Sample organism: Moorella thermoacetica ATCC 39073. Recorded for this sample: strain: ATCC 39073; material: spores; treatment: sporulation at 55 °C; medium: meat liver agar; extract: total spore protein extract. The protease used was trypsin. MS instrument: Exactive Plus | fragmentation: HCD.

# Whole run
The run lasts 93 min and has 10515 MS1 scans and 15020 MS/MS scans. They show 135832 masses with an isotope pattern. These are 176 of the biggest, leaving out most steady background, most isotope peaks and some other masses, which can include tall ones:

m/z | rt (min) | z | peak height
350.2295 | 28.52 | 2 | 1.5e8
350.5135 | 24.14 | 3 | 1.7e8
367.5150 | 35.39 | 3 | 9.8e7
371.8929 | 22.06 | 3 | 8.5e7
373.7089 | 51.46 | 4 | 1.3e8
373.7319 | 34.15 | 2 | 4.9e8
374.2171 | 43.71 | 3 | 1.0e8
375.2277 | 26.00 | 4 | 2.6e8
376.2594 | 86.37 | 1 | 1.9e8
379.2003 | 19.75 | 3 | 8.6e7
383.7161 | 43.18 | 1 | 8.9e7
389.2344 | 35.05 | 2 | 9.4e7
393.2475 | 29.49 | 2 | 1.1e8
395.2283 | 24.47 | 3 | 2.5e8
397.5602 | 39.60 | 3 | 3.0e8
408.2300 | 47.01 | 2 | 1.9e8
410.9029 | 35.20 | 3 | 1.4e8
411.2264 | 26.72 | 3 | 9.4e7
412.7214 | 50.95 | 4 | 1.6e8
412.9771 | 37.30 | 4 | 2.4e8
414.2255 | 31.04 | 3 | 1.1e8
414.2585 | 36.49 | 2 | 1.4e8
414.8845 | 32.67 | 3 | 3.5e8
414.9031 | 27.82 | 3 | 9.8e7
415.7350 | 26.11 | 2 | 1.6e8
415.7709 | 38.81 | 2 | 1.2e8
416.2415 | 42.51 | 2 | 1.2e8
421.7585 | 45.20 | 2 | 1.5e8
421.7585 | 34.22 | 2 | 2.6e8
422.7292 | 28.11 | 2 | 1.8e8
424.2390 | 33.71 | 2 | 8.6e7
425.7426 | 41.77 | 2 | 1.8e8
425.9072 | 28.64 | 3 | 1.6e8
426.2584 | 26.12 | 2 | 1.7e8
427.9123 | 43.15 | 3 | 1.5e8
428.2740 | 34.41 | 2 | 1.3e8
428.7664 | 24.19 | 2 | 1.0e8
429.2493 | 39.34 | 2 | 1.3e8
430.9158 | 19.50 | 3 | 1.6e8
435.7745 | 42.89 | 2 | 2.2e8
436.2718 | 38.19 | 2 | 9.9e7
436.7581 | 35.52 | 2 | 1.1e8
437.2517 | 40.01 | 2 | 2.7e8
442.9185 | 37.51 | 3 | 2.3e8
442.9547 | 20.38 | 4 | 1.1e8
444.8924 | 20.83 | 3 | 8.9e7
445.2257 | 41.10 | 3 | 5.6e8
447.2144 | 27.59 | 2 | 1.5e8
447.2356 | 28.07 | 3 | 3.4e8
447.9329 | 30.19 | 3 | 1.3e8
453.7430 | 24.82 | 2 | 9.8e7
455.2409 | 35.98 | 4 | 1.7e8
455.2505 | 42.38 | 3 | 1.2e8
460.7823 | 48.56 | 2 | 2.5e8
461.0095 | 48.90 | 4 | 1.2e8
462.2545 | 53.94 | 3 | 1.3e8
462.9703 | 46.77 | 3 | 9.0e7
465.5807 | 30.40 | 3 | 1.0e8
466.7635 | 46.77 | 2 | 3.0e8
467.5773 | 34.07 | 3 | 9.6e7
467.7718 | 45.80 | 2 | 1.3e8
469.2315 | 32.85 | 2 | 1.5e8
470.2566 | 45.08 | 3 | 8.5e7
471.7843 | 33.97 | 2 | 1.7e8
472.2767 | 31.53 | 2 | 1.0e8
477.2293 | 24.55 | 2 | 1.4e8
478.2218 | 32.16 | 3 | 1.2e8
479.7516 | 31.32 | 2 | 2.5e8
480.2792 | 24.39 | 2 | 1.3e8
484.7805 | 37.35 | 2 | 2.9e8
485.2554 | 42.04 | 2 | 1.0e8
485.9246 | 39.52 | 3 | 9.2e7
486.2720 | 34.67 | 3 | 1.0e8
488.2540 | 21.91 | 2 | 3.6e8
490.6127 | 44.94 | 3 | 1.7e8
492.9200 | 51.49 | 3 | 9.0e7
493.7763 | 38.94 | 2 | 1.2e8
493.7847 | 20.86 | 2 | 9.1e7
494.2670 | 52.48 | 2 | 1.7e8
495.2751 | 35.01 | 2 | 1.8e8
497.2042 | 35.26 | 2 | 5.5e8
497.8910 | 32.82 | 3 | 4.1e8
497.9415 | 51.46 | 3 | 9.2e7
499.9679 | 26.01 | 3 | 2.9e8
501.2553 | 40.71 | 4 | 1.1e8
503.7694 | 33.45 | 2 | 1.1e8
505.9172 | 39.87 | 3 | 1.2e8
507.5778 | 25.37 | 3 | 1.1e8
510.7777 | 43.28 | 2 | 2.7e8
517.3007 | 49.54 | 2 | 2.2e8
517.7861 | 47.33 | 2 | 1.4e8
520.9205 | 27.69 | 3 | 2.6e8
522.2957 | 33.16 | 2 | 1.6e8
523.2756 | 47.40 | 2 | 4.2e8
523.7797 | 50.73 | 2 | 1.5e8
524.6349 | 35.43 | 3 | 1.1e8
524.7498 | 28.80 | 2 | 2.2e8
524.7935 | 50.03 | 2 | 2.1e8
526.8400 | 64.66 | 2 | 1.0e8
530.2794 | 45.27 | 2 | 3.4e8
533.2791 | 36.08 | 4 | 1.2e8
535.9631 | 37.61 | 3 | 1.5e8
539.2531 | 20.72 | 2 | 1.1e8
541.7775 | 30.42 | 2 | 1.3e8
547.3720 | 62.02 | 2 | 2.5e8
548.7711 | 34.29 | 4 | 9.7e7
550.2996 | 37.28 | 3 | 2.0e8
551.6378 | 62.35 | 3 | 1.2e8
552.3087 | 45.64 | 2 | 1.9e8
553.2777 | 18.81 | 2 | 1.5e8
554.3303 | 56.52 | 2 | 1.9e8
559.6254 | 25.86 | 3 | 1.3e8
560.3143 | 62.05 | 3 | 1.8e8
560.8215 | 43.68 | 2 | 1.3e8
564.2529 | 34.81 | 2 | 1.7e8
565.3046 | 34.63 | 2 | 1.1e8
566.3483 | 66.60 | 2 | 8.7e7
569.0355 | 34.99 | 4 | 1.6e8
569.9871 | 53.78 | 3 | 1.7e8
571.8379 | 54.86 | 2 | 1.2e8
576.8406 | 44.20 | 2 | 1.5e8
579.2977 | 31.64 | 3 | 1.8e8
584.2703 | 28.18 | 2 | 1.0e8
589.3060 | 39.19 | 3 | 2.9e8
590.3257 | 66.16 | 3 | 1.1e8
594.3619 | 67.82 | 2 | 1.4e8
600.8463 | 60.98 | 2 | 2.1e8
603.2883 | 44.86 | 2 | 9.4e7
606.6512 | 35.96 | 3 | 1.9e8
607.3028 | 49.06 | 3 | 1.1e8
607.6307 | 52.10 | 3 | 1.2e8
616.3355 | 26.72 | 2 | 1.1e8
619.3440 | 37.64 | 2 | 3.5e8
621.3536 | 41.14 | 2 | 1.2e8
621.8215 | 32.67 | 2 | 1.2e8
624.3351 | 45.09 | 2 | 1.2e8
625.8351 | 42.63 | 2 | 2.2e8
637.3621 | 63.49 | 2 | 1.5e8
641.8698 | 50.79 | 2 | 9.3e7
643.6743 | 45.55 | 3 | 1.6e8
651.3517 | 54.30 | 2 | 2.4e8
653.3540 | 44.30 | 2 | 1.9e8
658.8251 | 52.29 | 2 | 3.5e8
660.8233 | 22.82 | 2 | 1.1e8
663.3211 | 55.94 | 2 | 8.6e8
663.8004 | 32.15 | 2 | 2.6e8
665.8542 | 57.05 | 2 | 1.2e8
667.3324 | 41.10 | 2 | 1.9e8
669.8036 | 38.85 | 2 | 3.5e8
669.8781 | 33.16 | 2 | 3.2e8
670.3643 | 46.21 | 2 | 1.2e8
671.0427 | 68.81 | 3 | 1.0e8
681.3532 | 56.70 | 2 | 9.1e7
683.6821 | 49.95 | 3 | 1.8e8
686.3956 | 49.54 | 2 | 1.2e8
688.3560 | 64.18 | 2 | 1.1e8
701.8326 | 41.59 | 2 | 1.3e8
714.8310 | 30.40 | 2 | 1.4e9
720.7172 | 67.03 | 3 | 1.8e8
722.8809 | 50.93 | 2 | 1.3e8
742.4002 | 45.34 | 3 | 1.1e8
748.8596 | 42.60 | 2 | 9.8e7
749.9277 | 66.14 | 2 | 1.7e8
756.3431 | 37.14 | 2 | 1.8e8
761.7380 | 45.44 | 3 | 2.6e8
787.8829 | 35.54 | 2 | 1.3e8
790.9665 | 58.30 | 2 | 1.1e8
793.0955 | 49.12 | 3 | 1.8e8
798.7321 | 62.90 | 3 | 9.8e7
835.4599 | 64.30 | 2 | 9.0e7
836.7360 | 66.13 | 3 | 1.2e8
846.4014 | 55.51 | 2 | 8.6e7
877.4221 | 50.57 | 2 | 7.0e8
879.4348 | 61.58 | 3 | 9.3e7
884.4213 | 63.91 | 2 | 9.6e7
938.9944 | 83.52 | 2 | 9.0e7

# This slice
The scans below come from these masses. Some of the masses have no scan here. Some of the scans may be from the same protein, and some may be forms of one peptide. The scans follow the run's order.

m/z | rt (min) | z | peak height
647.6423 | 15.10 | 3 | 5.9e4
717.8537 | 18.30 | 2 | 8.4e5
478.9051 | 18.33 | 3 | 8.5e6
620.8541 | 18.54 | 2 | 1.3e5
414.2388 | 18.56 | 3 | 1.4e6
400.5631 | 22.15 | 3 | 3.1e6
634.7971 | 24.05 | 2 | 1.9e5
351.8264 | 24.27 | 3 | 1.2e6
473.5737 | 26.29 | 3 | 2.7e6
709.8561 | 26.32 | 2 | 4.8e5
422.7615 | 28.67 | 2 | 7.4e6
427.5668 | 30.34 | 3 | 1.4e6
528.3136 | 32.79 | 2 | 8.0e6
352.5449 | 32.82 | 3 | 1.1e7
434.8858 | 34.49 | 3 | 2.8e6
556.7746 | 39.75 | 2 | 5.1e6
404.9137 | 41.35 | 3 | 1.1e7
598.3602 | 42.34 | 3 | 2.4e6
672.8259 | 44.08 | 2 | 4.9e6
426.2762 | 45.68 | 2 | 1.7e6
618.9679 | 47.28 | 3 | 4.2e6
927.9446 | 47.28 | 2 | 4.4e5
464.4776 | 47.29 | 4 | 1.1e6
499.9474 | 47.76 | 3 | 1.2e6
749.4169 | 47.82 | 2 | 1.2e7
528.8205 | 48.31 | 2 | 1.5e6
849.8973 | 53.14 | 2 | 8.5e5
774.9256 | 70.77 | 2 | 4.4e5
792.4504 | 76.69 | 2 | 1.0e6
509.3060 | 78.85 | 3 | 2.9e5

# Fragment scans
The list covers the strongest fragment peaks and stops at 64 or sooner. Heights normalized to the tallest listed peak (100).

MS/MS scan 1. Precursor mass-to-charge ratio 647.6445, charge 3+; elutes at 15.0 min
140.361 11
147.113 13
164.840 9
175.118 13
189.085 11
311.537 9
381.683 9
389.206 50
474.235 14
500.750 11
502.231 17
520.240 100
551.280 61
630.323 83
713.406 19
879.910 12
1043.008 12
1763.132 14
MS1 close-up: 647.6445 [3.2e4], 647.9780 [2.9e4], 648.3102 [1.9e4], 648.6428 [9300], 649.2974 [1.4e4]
Matched peaks: no ion series assigned
Call: unassigned

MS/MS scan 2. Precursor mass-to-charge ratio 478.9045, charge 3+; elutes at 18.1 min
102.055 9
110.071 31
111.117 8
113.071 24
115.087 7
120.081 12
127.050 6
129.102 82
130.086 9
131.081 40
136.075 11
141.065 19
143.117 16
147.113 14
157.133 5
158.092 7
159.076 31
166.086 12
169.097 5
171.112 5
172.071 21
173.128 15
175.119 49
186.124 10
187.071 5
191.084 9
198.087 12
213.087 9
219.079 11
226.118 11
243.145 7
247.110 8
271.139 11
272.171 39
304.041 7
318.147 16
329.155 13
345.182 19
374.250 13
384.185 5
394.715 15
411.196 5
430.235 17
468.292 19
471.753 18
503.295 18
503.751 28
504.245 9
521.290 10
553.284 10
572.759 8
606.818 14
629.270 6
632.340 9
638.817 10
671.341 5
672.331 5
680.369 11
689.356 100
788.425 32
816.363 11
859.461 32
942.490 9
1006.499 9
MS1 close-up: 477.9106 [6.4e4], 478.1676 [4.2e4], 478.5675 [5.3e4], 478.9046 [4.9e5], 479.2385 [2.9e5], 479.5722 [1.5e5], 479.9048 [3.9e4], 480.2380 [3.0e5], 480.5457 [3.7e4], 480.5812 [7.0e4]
Matched peaks: 102.055 = Imm-E, 131.081 = a(2), 141.065 = b(2)-H2O, 143.117 = AV-CO internal, 158.092 = y(1)-NH3, 159.076 = b(2), 171.112 = AV internal, 172.071 = GN internal, 175.119 = y(1), 187.071 = GE internal, 191.084 = M(+15.99)A-CO internal, 198.087 = b(3)-H2O, 219.079 = M(+15.99)A internal, 243.145 = y(4)-H2O++, 247.110 = VM(+15.99) internal, 271.139 = GNV internal, 318.147 = VM(+15.99)A internal, 345.182 = y(6)++, 374.250 = y(3), 394.715 = y(7)++, 411.196 = b(5)-H2O, 430.235 = y(8)++, 471.753 = y(9)-CH4SO++, 503.295 = y(4), 503.751 = y(9)++, 521.290 = y(10)-CH4SO++, 553.284 = y(10)++, 606.818 = y(12)-CH4SO++, 629.270 = b(7)-H2O, 632.340 = y(5), 638.817 = y(12)++, 671.341 = y(6)-H2O, 672.331 = y(6)-NH3, 689.356 = y(6), 788.425 = y(7), 859.461 = y(8), 1006.499 = y(9)
Call: GTGNVM(+15.99)AVGEEAKR
Est. probability: 99%
From: Cell shape-determining protein MreB (mreB, Q2RL22)

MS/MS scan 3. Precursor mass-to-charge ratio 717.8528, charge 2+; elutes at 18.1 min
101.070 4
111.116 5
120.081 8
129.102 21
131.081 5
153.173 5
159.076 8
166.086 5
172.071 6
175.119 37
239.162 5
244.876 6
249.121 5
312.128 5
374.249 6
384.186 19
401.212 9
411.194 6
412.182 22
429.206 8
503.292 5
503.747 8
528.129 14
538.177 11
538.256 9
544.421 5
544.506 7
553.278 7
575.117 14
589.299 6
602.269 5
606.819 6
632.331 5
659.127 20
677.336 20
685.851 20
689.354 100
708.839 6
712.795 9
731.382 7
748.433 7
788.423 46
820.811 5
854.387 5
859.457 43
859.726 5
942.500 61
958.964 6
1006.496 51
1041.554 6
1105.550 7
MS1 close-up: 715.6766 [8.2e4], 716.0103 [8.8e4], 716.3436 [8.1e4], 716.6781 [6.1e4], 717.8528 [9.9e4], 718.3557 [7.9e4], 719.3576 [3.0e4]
The same neutral mass as scan 2, at another charge and at about the same time. Recurring here: that scan's y(4), y(5), y(6), y(7), y(8), y(9), y(9)++ and y(10)++.
Matched peaks: 131.081 = a(2), 159.076 = b(2), 172.071 = GN internal, 175.119 = y(1), 312.128 = b(4)-H2O, 374.249 = y(3), 401.212 = a(5), 411.194 = b(5)-H2O, 412.182 = b(5)-NH3, 429.206 = b(5), 503.292 = y(4), 503.747 = y(9)++, 553.278 = y(10)++, 632.331 = y(5), 685.851 = prec-CH4SO++, 689.354 = y(6), 708.839 = prec-H2O++, 788.423 = y(7), 859.457 = y(8), 942.500 = y(9)-CH4SO, 1006.496 = y(9), 1105.550 = y(10)
Call: GTGNVM(+15.99)AVGEEAKR
Est. probability: 99%
From: Cell shape-determining protein MreB (mreB, Q2RL22)

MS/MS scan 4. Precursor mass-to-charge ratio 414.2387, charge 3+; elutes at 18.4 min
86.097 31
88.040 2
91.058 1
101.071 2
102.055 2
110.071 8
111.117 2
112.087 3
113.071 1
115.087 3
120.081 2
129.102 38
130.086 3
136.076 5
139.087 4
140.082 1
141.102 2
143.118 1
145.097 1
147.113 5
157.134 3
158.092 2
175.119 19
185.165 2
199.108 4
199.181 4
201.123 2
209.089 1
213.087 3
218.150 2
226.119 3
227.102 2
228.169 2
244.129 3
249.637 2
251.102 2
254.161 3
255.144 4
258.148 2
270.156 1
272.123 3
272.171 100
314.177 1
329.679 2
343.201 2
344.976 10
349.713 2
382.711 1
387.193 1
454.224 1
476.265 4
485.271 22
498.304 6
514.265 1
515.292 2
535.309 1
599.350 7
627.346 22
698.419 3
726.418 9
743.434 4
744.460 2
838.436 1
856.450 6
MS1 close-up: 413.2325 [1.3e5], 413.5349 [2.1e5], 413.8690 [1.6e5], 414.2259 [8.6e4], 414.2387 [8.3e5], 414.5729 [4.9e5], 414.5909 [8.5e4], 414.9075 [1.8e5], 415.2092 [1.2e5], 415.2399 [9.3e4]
Matched peaks: 86.097 = Imm-L/I, 88.040 = Imm-D, 102.055 = Imm-E, 112.087 = Imm-R-NH3, 158.092 = y(1)-NH3, 175.119 = y(1), 199.181 = a(2), 213.087 = DP internal, 228.169 = VK internal, 244.129 = KD internal, 249.637 = y(4)-NH3++, 254.161 = y(2)-H2O, 255.144 = y(2)-NH3, 258.148 = y(4)++, 272.171 = y(2), 314.177 = b(5)++, 476.265 = b(8)-H2O++, 485.271 = b(8)++, 498.304 = b(4), 514.265 = IRDE internal, 515.292 = y(4), 599.350 = a(5), 627.346 = b(5), 698.419 = a(6), 726.418 = b(6)
Call: IIRDEVKDPR
Est. probability: 99%
From: Ribosome-binding factor A (rbfA, Q2RJM4)

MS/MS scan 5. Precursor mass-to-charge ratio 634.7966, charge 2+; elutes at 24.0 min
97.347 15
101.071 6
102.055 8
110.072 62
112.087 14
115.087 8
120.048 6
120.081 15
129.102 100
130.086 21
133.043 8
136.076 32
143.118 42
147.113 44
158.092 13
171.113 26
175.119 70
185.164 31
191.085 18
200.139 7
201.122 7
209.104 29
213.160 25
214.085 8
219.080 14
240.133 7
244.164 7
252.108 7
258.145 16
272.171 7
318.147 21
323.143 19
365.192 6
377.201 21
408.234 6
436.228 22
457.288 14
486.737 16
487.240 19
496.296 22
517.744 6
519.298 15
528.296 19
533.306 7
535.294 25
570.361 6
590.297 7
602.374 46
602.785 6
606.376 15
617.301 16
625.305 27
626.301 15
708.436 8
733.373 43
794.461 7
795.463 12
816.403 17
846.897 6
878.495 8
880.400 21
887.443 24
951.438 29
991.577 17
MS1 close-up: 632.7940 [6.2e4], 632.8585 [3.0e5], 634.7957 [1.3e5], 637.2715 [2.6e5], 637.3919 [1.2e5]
Matched peaks: 102.055 = Imm-E, 129.102 = y(1)-H2O, 130.086 = y(1)-NH3, 143.118 = a(2), 147.113 = y(1), 171.113 = b(2), 258.145 = y(2)-H2O, 318.147 = b(3), 377.201 = y(3), 733.373 = y(7), 816.403 = y(8)-CH4SO, 880.400 = y(8), 887.443 = y(9)-CH4SO, 951.438 = y(9)
Call: GLM(+15.99)AM(+15.99)GAEVTEK
Est. probability: 99%
From: UDP-N-acetylglucosamine 1-carboxyvinyltransferase (murA, Q2RK76)

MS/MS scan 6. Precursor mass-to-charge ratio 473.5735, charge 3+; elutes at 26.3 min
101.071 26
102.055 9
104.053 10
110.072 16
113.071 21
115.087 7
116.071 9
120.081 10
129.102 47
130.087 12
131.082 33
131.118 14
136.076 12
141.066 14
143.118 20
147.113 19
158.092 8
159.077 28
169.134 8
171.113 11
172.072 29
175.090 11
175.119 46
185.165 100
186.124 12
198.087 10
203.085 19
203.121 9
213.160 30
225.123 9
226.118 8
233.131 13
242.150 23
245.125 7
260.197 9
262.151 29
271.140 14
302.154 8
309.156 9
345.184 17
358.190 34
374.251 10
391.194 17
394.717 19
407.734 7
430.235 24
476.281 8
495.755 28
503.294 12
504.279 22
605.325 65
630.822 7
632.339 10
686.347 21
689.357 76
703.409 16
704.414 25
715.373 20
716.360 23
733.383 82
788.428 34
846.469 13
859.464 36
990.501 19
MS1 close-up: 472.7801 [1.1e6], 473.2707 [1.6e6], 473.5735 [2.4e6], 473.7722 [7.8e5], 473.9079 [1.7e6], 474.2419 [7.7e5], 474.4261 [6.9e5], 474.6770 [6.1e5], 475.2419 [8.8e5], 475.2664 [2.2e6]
Compared with scan 3, the neutral mass is about 15.99 Da lighter. The peaks in common include scan 3's b(2), y(1), y(3), y(4), y(5), y(6), y(7) and y(8). Shifted by that mass, divided by the ion's charge: that scan's y(9) to 990.501, y(9)++ to 495.755.
Matched peaks: 102.055 = Imm-E, 104.053 = Imm-M, 131.082 = a(2), 141.066 = b(2)-H2O, 158.092 = y(1)-NH3, 159.077 = b(2), 175.119 = y(1), 198.087 = b(3)-H2O, 271.140 = GNV internal, 302.154 = VMA internal, 345.184 = y(6)++, 374.251 = y(3), 394.717 = y(7)++, 430.235 = y(8)++, 495.755 = y(9)++, 503.294 = y(4), 630.822 = y(12)++, 632.339 = y(5), 689.357 = y(6), 788.428 = y(7), 859.464 = y(8), 990.501 = y(9)
Call: GTGNVMAVGEEAKR
Est. probability: 99%
From: Cell shape-determining protein MreB (mreB, Q2RL22)

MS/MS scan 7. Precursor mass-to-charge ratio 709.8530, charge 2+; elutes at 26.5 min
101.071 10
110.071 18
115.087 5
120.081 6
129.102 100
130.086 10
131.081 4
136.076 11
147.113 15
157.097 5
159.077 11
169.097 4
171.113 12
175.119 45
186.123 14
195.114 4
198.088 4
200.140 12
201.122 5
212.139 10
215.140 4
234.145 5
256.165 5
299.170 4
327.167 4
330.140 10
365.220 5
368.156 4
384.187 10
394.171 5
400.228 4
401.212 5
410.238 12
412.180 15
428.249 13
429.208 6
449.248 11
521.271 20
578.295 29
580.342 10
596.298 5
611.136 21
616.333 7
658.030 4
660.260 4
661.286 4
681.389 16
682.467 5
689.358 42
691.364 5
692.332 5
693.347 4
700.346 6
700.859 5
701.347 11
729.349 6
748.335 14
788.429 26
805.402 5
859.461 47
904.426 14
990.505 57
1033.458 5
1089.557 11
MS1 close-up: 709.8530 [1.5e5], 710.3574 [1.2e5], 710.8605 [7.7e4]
The same neutral mass as scan 6, in a different charge state and at about the same time. Recurring here: scan 6's b(2), y(1), y(6), y(7), y(8) and y(9).
Matched peaks: 131.081 = a(2), 159.077 = b(2), 175.119 = y(1), 198.088 = b(3)-H2O, 330.140 = b(4), 401.212 = a(5), 412.180 = b(5)-NH3, 429.208 = b(5), 689.358 = y(6), 700.859 = prec-H2O++, 701.347 = prec-NH3++, 788.429 = y(7), 859.461 = y(8), 990.505 = y(9), 1089.557 = y(10)
Call: GTGNVMAVGEEAKR
Est. probability: 99%
From: Cell shape-determining protein MreB (mreB, Q2RL22)

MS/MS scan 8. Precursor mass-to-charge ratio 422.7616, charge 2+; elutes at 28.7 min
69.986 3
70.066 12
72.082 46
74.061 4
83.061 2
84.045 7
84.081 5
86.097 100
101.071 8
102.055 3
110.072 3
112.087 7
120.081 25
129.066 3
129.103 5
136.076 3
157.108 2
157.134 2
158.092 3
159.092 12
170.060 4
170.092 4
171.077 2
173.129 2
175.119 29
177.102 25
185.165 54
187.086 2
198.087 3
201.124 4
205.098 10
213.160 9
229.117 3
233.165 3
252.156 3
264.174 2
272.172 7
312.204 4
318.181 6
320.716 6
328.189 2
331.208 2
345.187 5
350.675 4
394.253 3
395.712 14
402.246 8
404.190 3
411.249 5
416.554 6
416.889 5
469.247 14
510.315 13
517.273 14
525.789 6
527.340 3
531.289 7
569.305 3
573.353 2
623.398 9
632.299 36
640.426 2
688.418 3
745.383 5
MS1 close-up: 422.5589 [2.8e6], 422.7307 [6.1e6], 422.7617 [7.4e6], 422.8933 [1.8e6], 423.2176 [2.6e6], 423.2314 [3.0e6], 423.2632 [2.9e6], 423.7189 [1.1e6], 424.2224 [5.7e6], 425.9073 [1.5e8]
Matched peaks: 70.066 = Imm-P, 72.082 = Imm-V, 86.097 = Imm-L/I, 112.087 = Imm-R-NH3, 120.081 = Imm-F, 157.108 = y(1)-H2O, 158.092 = y(1)-NH3, 175.119 = y(1), 177.102 = a(2), 187.086 = b(2)-H2O, 205.098 = b(2), 264.174 = y(4)++, 272.172 = y(2), 312.204 = y(5)-NH3++, 318.181 = b(3), 320.716 = y(5)++, 394.253 = y(6)++, 411.249 = y(3)-NH3, 510.315 = y(4)-NH3, 527.340 = y(4), 573.353 = b(5), 623.398 = y(5)-NH3, 640.426 = y(5)
Call: GFLVRPR
Est. probability: 99%
From: Cell shape-determining protein MreB (mreB, Q2RL22)
Probable second peptide in the scan: VIDLNDR/2 at m/z 422.73, with 213.160 = b(2), 328.189 = b(3), 404.190 = y(3), 517.273 = y(4), 632.299 = y(5), 745.383 = y(6)

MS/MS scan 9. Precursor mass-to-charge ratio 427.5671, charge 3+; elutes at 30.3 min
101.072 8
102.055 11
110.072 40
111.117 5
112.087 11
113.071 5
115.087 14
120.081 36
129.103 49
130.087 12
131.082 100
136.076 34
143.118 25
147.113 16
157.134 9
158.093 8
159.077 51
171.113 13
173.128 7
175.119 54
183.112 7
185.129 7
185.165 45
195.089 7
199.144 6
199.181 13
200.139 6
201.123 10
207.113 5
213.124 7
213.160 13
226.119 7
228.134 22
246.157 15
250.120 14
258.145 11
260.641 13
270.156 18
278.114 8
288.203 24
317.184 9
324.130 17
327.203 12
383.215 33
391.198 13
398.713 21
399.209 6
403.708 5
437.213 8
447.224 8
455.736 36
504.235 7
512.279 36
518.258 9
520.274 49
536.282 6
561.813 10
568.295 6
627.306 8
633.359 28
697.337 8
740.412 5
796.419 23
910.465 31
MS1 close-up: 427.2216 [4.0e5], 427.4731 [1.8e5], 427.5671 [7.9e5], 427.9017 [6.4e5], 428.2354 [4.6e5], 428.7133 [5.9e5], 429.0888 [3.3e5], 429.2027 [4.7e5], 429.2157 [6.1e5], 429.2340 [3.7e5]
Matched peaks: 110.072 = Imm-H, 112.087 = Imm-R-NH3, 131.082 = a(2), 136.076 = Imm-Y, 143.118 = AV-CO internal, 158.093 = y(1)-NH3, 159.077 = b(2), 171.113 = AV internal, 175.119 = y(1), 185.165 = VI-CO internal, 200.139 = IN-CO internal, 213.160 = VI internal, 228.134 = IN internal, 246.157 = y(2), 250.120 = NY-CO internal, 258.145 = b(3), 260.641 = y(4)++, 278.114 = NY internal, 317.184 = y(5)++, 327.203 = VIN internal, 383.215 = y(3), 391.198 = INY internal, 398.713 = y(6)++, 447.224 = y(7)-NH3++, 455.736 = y(7)++, 512.279 = y(8)++, 520.274 = y(4), 561.813 = y(9)++, 633.359 = y(5), 796.419 = y(6), 910.465 = y(7)
Call: SAVINYLHHAR
Est. probability: 99%
From: tRNA N6-adenosine threonylcarbamoyltransferase (tsaD, Q2RGJ3)
Probable second peptide in the scan: GHELVPQDDLR/3 at m/z 426.89, with 195.089 = b(2), 288.203 = y(2), 324.130 = b(3), 437.213 = b(4), 518.258 = y(4), 536.282 = b(5)

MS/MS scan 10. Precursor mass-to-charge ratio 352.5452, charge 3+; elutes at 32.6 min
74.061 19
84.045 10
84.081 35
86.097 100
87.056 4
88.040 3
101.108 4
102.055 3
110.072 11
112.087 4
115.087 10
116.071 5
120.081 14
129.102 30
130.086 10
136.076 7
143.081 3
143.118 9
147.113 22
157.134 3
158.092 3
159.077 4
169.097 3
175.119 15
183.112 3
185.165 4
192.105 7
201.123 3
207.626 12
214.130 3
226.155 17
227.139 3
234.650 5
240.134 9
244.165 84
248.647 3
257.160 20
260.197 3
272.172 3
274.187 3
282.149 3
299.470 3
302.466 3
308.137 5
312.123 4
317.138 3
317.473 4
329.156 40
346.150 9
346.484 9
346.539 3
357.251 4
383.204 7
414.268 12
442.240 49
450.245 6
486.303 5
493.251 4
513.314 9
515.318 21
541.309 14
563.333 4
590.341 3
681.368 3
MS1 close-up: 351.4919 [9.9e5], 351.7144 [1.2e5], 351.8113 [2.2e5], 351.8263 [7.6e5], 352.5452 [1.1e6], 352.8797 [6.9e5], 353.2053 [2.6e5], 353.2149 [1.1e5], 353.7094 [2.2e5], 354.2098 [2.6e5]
Matched peaks: 74.061 = y(1)++, 84.081 = Imm-K-NH3, 86.097 = Imm-L/I, 88.040 = Imm-D, 101.108 = Imm-K, 112.087 = Imm-R-NH3, 129.102 = y(1)-H2O, 130.086 = y(1)-NH3, 147.113 = y(1), 159.077 = TG internal, 183.112 = VT-H2O internal, 201.123 = VT internal, 214.130 = b(2), 226.155 = y(2)-H2O, 227.139 = y(2)-NH3, 244.165 = y(2), 329.156 = b(3), 346.539 = prec-H2O+++, 357.251 = y(3), 414.268 = y(4), 442.240 = b(4), 513.314 = a(5), 515.318 = y(5), 541.309 = b(5), 681.368 = b(7)-H2O
Call: GRDLVTGLPK
Est. probability: 99%
From: Cell shape-determining protein MreB (mreB, Q2RL22)

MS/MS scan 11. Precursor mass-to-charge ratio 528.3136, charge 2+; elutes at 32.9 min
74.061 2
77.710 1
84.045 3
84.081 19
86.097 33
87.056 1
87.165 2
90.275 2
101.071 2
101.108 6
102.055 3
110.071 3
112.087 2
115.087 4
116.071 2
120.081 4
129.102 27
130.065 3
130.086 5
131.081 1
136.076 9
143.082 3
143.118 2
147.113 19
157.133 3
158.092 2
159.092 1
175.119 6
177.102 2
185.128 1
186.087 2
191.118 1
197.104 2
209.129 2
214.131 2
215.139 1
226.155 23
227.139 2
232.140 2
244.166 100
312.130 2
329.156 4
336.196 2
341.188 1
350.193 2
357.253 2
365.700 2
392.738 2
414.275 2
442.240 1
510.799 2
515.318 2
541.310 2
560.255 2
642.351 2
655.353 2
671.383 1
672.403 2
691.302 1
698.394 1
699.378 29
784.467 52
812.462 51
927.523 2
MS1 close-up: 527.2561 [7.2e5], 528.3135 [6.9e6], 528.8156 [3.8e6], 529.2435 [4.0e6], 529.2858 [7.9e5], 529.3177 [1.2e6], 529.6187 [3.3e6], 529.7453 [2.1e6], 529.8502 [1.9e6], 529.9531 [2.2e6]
Same neutral mass as scan 10, at another charge and at about the same time. Recurring here: scan 10's b(3), b(4), b(5), y(1), y(2), y(3), y(4) and y(5).
Matched peaks: 74.061 = Imm-T, 84.081 = Imm-K-NH3, 86.097 = Imm-L/I, 101.108 = Imm-K, 112.087 = Imm-R-NH3, 129.102 = y(1)-H2O, 130.086 = y(1)-NH3, 147.113 = y(1), 197.104 = b(2)-NH3, 214.131 = b(2), 226.155 = y(2)-H2O, 227.139 = y(2)-NH3, 244.166 = y(2), 312.130 = b(3)-NH3, 329.156 = b(3), 341.188 = b(7)-H2O++, 350.193 = b(7)++, 357.253 = y(3), 414.275 = y(4), 442.240 = b(4), 515.318 = y(5), 541.310 = b(5), 642.351 = b(6), 671.383 = a(7), 699.378 = b(7), 784.467 = a(8), 812.462 = b(8)
Call: GRDLVTGLPK
Est. probability: 99%
From: Cell shape-determining protein MreB (mreB, Q2RL22)

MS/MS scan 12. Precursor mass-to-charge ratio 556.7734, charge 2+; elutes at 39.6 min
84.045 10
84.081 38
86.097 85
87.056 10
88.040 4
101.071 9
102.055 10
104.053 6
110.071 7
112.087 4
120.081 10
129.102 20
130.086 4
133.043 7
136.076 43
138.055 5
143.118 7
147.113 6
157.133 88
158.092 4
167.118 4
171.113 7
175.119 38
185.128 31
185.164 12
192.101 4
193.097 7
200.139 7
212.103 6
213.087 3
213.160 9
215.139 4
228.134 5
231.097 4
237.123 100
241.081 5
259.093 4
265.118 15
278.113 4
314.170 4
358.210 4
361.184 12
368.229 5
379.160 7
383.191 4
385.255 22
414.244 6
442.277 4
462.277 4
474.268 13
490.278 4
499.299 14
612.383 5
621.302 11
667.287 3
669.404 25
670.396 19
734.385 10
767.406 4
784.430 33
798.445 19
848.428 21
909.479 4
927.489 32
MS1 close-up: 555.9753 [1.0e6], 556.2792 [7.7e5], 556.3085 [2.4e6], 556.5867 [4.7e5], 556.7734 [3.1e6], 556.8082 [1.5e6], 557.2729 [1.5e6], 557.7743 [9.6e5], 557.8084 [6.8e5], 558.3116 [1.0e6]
Matched peaks: 84.045 = Imm-E-H2O, 86.097 = Imm-L/I, 87.056 = Imm-N, 102.055 = Imm-E, 104.053 = Imm-M, 112.087 = Imm-R-NH3, 136.076 = Imm-Y, 158.092 = y(1)-NH3, 175.119 = y(1), 237.123 = a(2), 265.118 = b(2), 361.184 = y(3), 379.160 = b(3), 474.268 = y(4), 621.302 = y(5), 734.385 = y(6), 784.430 = y(7)-CH4SO, 848.428 = y(7)
Call: TYNLM(+15.99)IGER
Est. probability: 99%
From: Cell shape-determining protein MreB (mreB, Q2RL22)
Probable second peptide in the scan: AIEEGLNPIR/2 at m/z 556.31, with 185.128 = b(2), 314.170 = b(3), 385.255 = y(3), 499.299 = y(4), 612.383 = y(5), 669.404 = y(6), 798.445 = y(7), 927.489 = y(8)

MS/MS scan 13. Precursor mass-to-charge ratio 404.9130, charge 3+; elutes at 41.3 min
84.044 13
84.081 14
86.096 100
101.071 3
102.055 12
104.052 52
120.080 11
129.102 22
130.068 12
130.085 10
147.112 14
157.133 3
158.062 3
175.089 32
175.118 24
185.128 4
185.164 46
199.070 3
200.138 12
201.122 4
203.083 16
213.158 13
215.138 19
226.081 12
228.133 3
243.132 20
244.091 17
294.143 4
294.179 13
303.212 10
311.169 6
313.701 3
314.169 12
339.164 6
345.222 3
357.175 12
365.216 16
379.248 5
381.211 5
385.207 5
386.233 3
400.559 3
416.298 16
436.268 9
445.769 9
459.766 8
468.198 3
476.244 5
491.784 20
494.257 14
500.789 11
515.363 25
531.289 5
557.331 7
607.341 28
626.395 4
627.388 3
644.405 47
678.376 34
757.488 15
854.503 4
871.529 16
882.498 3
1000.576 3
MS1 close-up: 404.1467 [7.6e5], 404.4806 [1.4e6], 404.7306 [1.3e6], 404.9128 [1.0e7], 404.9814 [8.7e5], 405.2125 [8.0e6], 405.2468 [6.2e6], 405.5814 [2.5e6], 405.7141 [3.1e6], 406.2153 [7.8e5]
Matched peaks: 84.044 = Imm-E-H2O, 84.081 = Imm-K-NH3, 86.096 = Imm-L/I, 102.055 = Imm-E, 175.118 = y(1), 185.164 = a(2), 200.138 = y(3)-NH3++, 213.158 = b(2), 215.138 = LE-CO internal, 226.081 = EN-H2O internal, 228.133 = NI internal, 243.132 = LE internal, 244.091 = EN internal, 303.212 = y(2), 313.701 = y(5)-H2O++, 339.164 = LEN-H2O internal, 357.175 = LEN internal, 379.248 = y(6)++, 416.298 = y(3), 436.268 = y(7)++, 491.784 = y(8)-H2O++, 500.789 = y(8)++, 515.363 = y(4), 557.331 = y(9)++, 626.395 = y(5)-H2O, 644.405 = y(5), 757.488 = y(6), 854.503 = y(7)-NH3, 871.529 = y(7), 1000.576 = y(8)
Call: VLENIEVLKR
Est. probability: 90%
From: Cell shape-determining protein MreB (mreB, Q2RL22)

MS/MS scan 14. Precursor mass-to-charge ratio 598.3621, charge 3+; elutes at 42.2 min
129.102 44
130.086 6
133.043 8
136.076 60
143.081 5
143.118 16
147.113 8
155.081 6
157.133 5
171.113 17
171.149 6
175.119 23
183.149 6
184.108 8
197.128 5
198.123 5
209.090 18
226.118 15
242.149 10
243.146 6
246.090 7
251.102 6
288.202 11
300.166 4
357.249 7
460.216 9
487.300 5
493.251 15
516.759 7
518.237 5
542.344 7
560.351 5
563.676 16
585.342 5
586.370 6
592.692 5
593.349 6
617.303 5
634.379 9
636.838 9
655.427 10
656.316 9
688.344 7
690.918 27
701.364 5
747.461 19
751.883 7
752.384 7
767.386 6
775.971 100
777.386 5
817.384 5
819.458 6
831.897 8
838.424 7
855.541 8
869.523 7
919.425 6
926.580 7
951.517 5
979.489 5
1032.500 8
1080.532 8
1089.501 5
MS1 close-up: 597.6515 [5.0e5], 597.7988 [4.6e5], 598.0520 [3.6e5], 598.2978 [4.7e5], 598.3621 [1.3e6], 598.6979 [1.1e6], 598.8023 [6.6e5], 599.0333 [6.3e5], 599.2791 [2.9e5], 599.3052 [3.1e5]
Matched peaks: 175.119 = y(1), 198.123 = b(4)-H2O++, 226.118 = b(2)-NH3, 243.146 = b(2), 300.166 = b(3), 487.300 = y(4), 560.351 = y(15)+++, 586.370 = y(5), 592.692 = prec-NH3+++, 634.379 = y(11)++, 690.918 = y(12)++, 747.461 = y(13)++, 775.971 = y(14)++, 869.523 = y(8)
Call: NKGIILREPSVVAIQR
Est. probability: 99%
From: Cell shape-determining protein MreB (mreB, Q2RL22)

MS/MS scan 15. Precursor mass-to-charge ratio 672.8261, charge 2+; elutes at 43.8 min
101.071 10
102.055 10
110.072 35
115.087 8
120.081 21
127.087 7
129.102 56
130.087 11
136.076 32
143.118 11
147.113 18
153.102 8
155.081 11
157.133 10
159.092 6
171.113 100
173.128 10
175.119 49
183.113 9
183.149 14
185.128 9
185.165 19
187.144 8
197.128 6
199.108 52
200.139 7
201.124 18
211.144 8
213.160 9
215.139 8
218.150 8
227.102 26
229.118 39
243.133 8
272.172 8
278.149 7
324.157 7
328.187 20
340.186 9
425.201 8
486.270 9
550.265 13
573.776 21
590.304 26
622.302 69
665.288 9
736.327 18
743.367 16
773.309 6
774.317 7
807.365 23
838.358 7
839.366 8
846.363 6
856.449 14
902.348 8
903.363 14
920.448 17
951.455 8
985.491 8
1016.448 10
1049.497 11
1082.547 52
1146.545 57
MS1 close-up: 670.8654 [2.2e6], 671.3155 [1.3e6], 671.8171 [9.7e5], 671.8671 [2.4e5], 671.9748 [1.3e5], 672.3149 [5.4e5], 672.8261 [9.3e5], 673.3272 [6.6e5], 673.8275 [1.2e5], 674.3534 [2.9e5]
Matched peaks: 102.055 = Imm-E, 171.113 = a(2), 175.119 = y(1), 199.108 = b(2), 278.149 = b(3)-H2O, 324.157 = PPE internal, 340.186 = PEL internal, 425.201 = b(4), 486.270 = y(4)-CH4SO, 550.265 = y(4), 573.776 = y(10)++, 590.304 = y(11)-CH4SO++, 622.302 = y(11)++, 665.288 = y(5), 736.327 = y(6), 743.367 = y(7)-CH4SO, 807.365 = y(7), 856.449 = y(8)-CH4SO, 920.448 = y(8), 985.491 = y(9)-CH4SO, 1049.497 = y(9), 1082.547 = y(10)-CH4SO, 1146.545 = y(10)
Call: TPPELAADLM(+15.99)DR
Est. probability: 99%
From: Cell shape-determining protein MreB (mreB, Q2RL22)

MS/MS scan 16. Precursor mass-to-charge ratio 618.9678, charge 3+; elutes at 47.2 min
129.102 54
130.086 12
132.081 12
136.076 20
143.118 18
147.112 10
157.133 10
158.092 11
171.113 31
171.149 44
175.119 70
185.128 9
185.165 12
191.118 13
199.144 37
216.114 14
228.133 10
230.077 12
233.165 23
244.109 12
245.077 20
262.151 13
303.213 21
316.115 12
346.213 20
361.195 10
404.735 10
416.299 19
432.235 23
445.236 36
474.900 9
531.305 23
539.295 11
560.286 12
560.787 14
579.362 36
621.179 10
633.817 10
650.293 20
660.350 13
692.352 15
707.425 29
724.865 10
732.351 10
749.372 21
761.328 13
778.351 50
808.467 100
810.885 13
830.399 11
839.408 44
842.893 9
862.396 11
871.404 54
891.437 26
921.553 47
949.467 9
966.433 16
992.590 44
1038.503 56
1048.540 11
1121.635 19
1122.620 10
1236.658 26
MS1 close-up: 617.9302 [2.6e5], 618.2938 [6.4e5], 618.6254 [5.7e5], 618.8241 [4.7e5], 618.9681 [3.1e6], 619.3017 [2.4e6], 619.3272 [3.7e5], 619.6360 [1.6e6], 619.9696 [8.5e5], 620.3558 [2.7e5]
Matched peaks: 136.076 = Imm-Y, 143.118 = a(2), 157.133 = AI-CO internal, 158.092 = y(1)-NH3, 171.113 = b(2), 175.119 = y(1), 185.128 = AI internal, 228.133 = b(3), 230.077 = GGD internal, 245.077 = DE internal, 303.213 = y(2), 316.115 = DEA internal, 404.735 = y(6)++, 416.299 = y(3), 579.362 = y(4), 660.350 = y(11)-CH4SO++, 692.352 = y(11)++, 707.425 = y(5), 808.467 = y(6), 839.408 = y(15)-CH4SO++, 842.893 = y(14)++, 862.396 = y(15)-H2O++, 871.404 = y(15)++, 921.553 = y(7), 992.590 = y(8), 1121.635 = y(9), 1236.658 = y(10)
Call: IGGDEM(+15.99)DEAITQYIKR
Est. probability: 99%
From: Cell shape-determining protein MreB (mreB, Q2RL22)

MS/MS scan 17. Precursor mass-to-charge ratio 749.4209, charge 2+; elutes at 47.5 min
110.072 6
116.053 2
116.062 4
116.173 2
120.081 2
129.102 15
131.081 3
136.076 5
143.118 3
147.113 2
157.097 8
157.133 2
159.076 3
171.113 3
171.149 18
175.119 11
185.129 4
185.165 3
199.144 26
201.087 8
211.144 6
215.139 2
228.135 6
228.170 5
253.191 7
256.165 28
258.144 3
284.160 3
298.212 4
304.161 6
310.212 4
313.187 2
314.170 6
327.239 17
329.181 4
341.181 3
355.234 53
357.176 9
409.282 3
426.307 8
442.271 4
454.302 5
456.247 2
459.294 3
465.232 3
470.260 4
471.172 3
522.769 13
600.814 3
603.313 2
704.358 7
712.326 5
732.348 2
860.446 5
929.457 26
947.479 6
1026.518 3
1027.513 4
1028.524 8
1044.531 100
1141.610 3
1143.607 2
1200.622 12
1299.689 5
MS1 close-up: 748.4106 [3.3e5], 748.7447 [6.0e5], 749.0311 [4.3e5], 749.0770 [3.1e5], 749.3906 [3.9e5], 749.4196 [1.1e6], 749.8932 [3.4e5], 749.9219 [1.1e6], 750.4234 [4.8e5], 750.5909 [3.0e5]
Matched peaks: 129.102 = VG-CO internal, 143.118 = AV-CO internal, 157.097 = VG internal, 171.113 = AV internal, 171.149 = a(2), 175.119 = y(1), 199.144 = b(2), 256.165 = VVG internal, 258.144 = GVT internal, 284.160 = VPS internal, 298.212 = b(3), 304.161 = y(2), 327.239 = a(4), 329.181 = GVTA internal, 341.181 = GVPS internal, 355.234 = b(4), 426.307 = a(5), 454.302 = b(5), 522.769 = y(10)++, 600.814 = y(12)++, 603.313 = y(5), 704.358 = y(6), 860.446 = y(8), 947.479 = y(9), 1026.518 = y(10)-H2O, 1027.513 = y(10)-NH3, 1044.531 = y(10), 1143.607 = y(11), 1200.622 = y(12), 1299.689 = y(13)
Call: VVVGVPSGVTAVEER
Est. probability: 99%
From: Cell shape-determining protein MreB (mreB, Q2RL22)

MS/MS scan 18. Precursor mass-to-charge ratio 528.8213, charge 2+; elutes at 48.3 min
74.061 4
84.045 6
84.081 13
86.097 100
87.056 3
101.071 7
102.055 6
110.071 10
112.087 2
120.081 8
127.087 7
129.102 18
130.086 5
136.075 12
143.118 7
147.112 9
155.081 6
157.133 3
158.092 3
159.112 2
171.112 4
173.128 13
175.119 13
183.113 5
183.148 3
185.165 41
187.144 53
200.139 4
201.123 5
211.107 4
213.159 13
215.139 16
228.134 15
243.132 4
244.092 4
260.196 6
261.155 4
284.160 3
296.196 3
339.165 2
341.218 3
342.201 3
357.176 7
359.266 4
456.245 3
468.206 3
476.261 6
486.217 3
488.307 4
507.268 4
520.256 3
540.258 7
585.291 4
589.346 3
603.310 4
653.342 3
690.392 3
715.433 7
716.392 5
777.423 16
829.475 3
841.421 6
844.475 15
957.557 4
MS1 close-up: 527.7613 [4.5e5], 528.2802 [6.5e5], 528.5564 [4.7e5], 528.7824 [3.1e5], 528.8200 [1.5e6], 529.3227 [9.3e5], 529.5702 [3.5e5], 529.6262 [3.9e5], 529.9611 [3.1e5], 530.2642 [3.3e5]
Against scan 13, this peptide measures about 156.09 Da lighter. Shared peaks include scan 13's b(2). Shifted by that mass: scan 13's y(4) to 359.266 (y(3) here), y(5) to 488.307 (y(4) here), y(7) to 715.433 (y(6) here), y(8) to 844.475 (y(7) here).
Matched peaks: 84.045 = Imm-E-H2O, 84.081 = Imm-K-NH3, 86.097 = Imm-L/I, 87.056 = Imm-N, 102.055 = Imm-E, 129.102 = y(1)-H2O, 130.086 = y(1)-NH3, 147.112 = y(1), 185.165 = a(2), 213.159 = b(2), 260.196 = y(2), 339.165 = LEN-H2O internal, 342.201 = b(3), 357.176 = LEN internal, 359.266 = y(3), 456.245 = b(4), 486.217 = ENIE internal, 488.307 = y(4), 715.433 = y(6), 844.475 = y(7), 957.557 = y(8)
Call: VLENIEVLK
Est. probability: 90%
From: Cell shape-determining protein MreB (mreB, Q2RL22)

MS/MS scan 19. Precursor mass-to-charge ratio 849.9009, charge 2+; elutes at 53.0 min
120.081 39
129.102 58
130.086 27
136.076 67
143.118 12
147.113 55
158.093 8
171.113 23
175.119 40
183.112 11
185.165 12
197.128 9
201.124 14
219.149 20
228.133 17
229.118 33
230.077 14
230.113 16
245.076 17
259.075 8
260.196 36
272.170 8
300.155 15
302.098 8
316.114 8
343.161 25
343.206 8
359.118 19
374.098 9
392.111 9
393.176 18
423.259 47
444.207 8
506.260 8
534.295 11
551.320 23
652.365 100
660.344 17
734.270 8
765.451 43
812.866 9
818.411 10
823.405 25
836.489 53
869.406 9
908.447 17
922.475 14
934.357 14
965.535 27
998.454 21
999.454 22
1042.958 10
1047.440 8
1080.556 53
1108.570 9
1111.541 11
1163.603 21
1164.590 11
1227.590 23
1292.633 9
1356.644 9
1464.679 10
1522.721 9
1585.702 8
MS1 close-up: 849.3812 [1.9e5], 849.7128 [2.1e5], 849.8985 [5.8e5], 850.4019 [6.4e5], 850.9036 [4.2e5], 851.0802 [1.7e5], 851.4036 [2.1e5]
Against scan 16, this peptide measures about 156.09 Da lighter. The peaks in common include that scan's b(2) and b(3). Shifted by that mass: scan 16's y(4) to 423.259 (y(3) here), y(5) to 551.320 (y(4) here), y(6) to 652.365 (y(5) here), y(7) to 765.451 (y(6) here), y(8) to 836.489 (y(7) here).
Matched peaks: 129.102 = y(1)-H2O, 130.086 = y(1)-NH3, 136.076 = Imm-Y, 143.118 = a(2), 147.113 = y(1), 171.113 = b(2), 228.133 = b(3), 230.077 = GGD internal, 230.113 = TQ internal, 245.076 = DE internal, 260.196 = y(2), 302.098 = GDE internal, 316.114 = DEA internal, 343.161 = b(4), 359.118 = GGDE internal, 374.098 = DEM(+15.99)-H2O internal, 392.111 = DEM(+15.99) internal, 393.176 = TQY internal, 423.259 = y(3), 506.260 = ITQY internal, 534.295 = y(4)-NH3, 551.320 = y(4), 652.365 = y(5), 734.270 = b(7), 765.451 = y(6), 836.489 = y(7), 965.535 = y(8), 1080.556 = y(9), 1227.590 = y(10), 1292.633 = y(11)-CH4SO, 1356.644 = y(11), 1464.679 = y(13)-CH4SO, 1585.702 = y(14)
Call: IGGDEM(+15.99)DEAITQYIK
Est. probability: 99%
From: Cell shape-determining protein MreB (mreB, Q2RL22)

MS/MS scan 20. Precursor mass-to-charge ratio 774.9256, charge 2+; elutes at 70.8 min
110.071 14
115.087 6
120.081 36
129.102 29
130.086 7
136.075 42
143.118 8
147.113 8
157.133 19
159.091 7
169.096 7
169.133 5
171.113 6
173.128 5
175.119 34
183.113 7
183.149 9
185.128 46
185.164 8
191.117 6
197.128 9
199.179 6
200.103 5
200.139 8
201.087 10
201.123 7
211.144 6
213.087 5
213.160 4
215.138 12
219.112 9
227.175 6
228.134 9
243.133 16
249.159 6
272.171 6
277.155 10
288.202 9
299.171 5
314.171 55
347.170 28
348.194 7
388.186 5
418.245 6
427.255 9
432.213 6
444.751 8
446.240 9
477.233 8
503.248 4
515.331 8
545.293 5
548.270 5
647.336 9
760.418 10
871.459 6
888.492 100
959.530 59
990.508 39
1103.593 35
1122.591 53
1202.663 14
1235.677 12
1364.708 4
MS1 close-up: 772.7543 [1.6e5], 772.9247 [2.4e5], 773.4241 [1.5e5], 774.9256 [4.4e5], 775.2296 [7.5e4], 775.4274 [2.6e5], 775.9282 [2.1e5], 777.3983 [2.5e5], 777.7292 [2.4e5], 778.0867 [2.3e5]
Matched peaks: 120.081 = Imm-F, 136.075 = Imm-Y, 157.133 = a(2), 169.096 = AP internal, 175.119 = y(1), 185.128 = b(2), 185.164 = IV-CO internal, 201.087 = AE internal, 213.160 = IV internal, 215.138 = EL-CO internal, 243.133 = EL internal, 249.159 = LY-CO internal, 277.155 = LY internal, 314.171 = b(3), 348.194 = LYA internal, 427.255 = b(4), 444.751 = y(7)++, 477.233 = AELY internal, 515.331 = y(4), 871.459 = y(7)-NH3, 888.492 = y(7), 959.530 = y(8), 1122.591 = y(9), 1235.677 = y(10), 1364.708 = y(11)
Call: LAELYAPFEQIVR
Est. probability: 99%
From: DUF1819 family protein (Moth_0642, Q2RKR9)

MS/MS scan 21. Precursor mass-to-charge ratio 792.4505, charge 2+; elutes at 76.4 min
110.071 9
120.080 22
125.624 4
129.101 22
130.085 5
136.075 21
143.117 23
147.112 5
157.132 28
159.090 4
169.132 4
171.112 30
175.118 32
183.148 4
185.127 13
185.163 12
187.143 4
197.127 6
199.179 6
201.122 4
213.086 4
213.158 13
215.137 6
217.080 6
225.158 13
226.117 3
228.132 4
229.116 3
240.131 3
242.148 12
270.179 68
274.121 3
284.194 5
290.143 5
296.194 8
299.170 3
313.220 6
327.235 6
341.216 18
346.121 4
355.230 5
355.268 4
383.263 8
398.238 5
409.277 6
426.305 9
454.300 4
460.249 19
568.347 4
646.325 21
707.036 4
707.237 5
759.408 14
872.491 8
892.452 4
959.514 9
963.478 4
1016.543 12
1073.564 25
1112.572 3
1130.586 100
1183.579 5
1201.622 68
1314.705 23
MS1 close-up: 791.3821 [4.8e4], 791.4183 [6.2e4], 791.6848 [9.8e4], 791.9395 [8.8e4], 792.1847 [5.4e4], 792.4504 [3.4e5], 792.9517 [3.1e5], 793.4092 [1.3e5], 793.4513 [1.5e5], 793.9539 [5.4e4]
Matched peaks: 143.117 = a(2), 157.132 = LA-CO internal, 159.090 = Imm-W, 171.112 = b(2), 175.118 = y(1), 185.127 = LA internal, 185.163 = IV-CO internal, 201.122 = SL internal, 213.158 = IV internal, 229.116 = LD internal, 242.148 = LAG internal, 270.179 = b(3), 284.194 = VLA internal, 290.143 = y(2), 299.170 = LAGG internal, 341.216 = VLAG internal, 355.268 = a(4), 383.263 = b(4), 426.305 = a(5), 454.300 = b(5), 460.249 = y(4), 646.325 = y(5), 759.408 = y(6), 872.491 = y(7), 959.514 = y(8), 1016.543 = y(9), 1073.564 = y(10), 1112.572 = y(11)-H2O, 1130.586 = y(11), 1201.622 = y(12), 1314.705 = y(13)
Call: GIVLAGGGSLLWGLDR
Est. probability: 99%
From: Cell shape-determining protein MreB (mreB, Q2RL22)

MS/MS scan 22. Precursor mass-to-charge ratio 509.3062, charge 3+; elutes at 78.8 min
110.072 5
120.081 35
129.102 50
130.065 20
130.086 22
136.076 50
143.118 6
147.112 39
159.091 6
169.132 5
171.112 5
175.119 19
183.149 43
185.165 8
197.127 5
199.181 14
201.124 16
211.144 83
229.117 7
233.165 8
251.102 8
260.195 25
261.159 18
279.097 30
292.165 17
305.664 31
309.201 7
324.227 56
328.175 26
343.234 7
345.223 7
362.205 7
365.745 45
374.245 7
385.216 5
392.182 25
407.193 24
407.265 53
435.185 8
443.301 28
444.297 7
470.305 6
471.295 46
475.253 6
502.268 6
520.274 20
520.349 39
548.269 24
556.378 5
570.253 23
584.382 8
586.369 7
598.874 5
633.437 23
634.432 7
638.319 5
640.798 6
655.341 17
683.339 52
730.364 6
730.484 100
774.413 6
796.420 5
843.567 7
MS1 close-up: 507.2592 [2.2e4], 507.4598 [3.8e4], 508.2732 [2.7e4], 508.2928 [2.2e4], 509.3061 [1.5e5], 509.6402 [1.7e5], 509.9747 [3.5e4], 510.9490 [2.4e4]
Matched peaks: 120.081 = Imm-F, 129.102 = y(1)-H2O, 130.086 = y(1)-NH3, 136.076 = Imm-Y, 147.112 = y(1), 183.149 = LP-CO internal, 211.144 = LP internal, 233.165 = IF-CO internal, 251.102 = DY-CO internal, 260.195 = y(2), 261.159 = IF internal, 279.097 = DY internal, 292.165 = b(2), 324.227 = ILP internal, 365.745 = y(6)++, 374.245 = LIF internal, 392.182 = DYI internal, 407.193 = b(3), 407.265 = y(3), 471.295 = PLIF internal, 520.274 = KDYI internal, 520.349 = y(4), 570.253 = b(4), 584.382 = PLIFL internal, 633.437 = y(5), 655.341 = a(5), 683.339 = b(5), 730.484 = y(6), 796.420 = b(6), 843.567 = y(7)
Call: YKDYILPLIFLK
Est. probability: 99%
From: site-specific DNA-methyltransferase (adenine-specific) (Moth_1672, Q2RHW5)

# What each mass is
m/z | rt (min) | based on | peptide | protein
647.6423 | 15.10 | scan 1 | unlabelled | -
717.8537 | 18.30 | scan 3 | GTGNVM(+15.99)AVGEEAKR | mreB
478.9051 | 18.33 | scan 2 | GTGNVM(+15.99)AVGEEAKR | mreB
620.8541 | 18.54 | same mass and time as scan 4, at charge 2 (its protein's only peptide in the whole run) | IIRDEVKDPR | rbfA (rests on one peptide)
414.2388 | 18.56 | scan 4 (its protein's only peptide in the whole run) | IIRDEVKDPR | rbfA (rests on one peptide)
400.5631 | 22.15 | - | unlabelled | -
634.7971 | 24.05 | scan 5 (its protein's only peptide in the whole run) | GLM(+15.99)AM(+15.99)GAEVTEK | murA (rests on one peptide)
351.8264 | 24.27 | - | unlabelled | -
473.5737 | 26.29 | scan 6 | GTGNVMAVGEEAKR | mreB
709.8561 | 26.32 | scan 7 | GTGNVMAVGEEAKR | mreB
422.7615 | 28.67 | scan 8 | GFLVRPR | mreB
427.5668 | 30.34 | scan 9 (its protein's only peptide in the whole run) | SAVINYLHHAR | tsaD (rests on one peptide)
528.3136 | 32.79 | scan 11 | GRDLVTGLPK | mreB
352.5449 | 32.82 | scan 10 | GRDLVTGLPK | mreB
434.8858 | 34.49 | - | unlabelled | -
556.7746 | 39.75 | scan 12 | TYNLM(+15.99)IGER | mreB
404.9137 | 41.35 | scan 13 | VLENIEVLKR | mreB
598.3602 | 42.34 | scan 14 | NKGIILREPSVVAIQR | mreB
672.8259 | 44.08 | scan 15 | TPPELAADLM(+15.99)DR | mreB
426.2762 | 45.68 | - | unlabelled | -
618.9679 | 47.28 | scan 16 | IGGDEM(+15.99)DEAITQYIKR | mreB
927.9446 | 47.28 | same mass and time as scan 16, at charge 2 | IGGDEM(+15.99)DEAITQYIKR | mreB
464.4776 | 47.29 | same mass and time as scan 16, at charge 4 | IGGDEM(+15.99)DEAITQYIKR | mreB
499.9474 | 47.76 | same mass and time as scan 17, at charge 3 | VVVGVPSGVTAVEER | mreB
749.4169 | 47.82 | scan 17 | VVVGVPSGVTAVEER | mreB
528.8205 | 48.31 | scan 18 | VLENIEVLK | mreB
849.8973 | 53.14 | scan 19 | IGGDEM(+15.99)DEAITQYIK | mreB
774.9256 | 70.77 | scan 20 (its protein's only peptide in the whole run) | LAELYAPFEQIVR | DUF1819 family protein (Q2RKR9) (rests on one peptide)
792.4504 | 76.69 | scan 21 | GIVLAGGGSLLWGLDR | mreB
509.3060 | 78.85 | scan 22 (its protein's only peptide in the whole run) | YKDYILPLIFLK | site-specific DNA-methyltransferase (adenine-specific) (Q2RHW5) (rests on one peptide)

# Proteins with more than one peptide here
- Scans 2, 3, 6, 7, 8, 10, 11, 12, 13, 14, 15, 16, 17, 18, 19 and 21: 12 peptides of Cell shape-determining protein MreB (mreB, Q2RL22). These scans cover residues 22-51, 92-113, 178-202, 234-243, 274-301 and 328-337 of its 346 residues.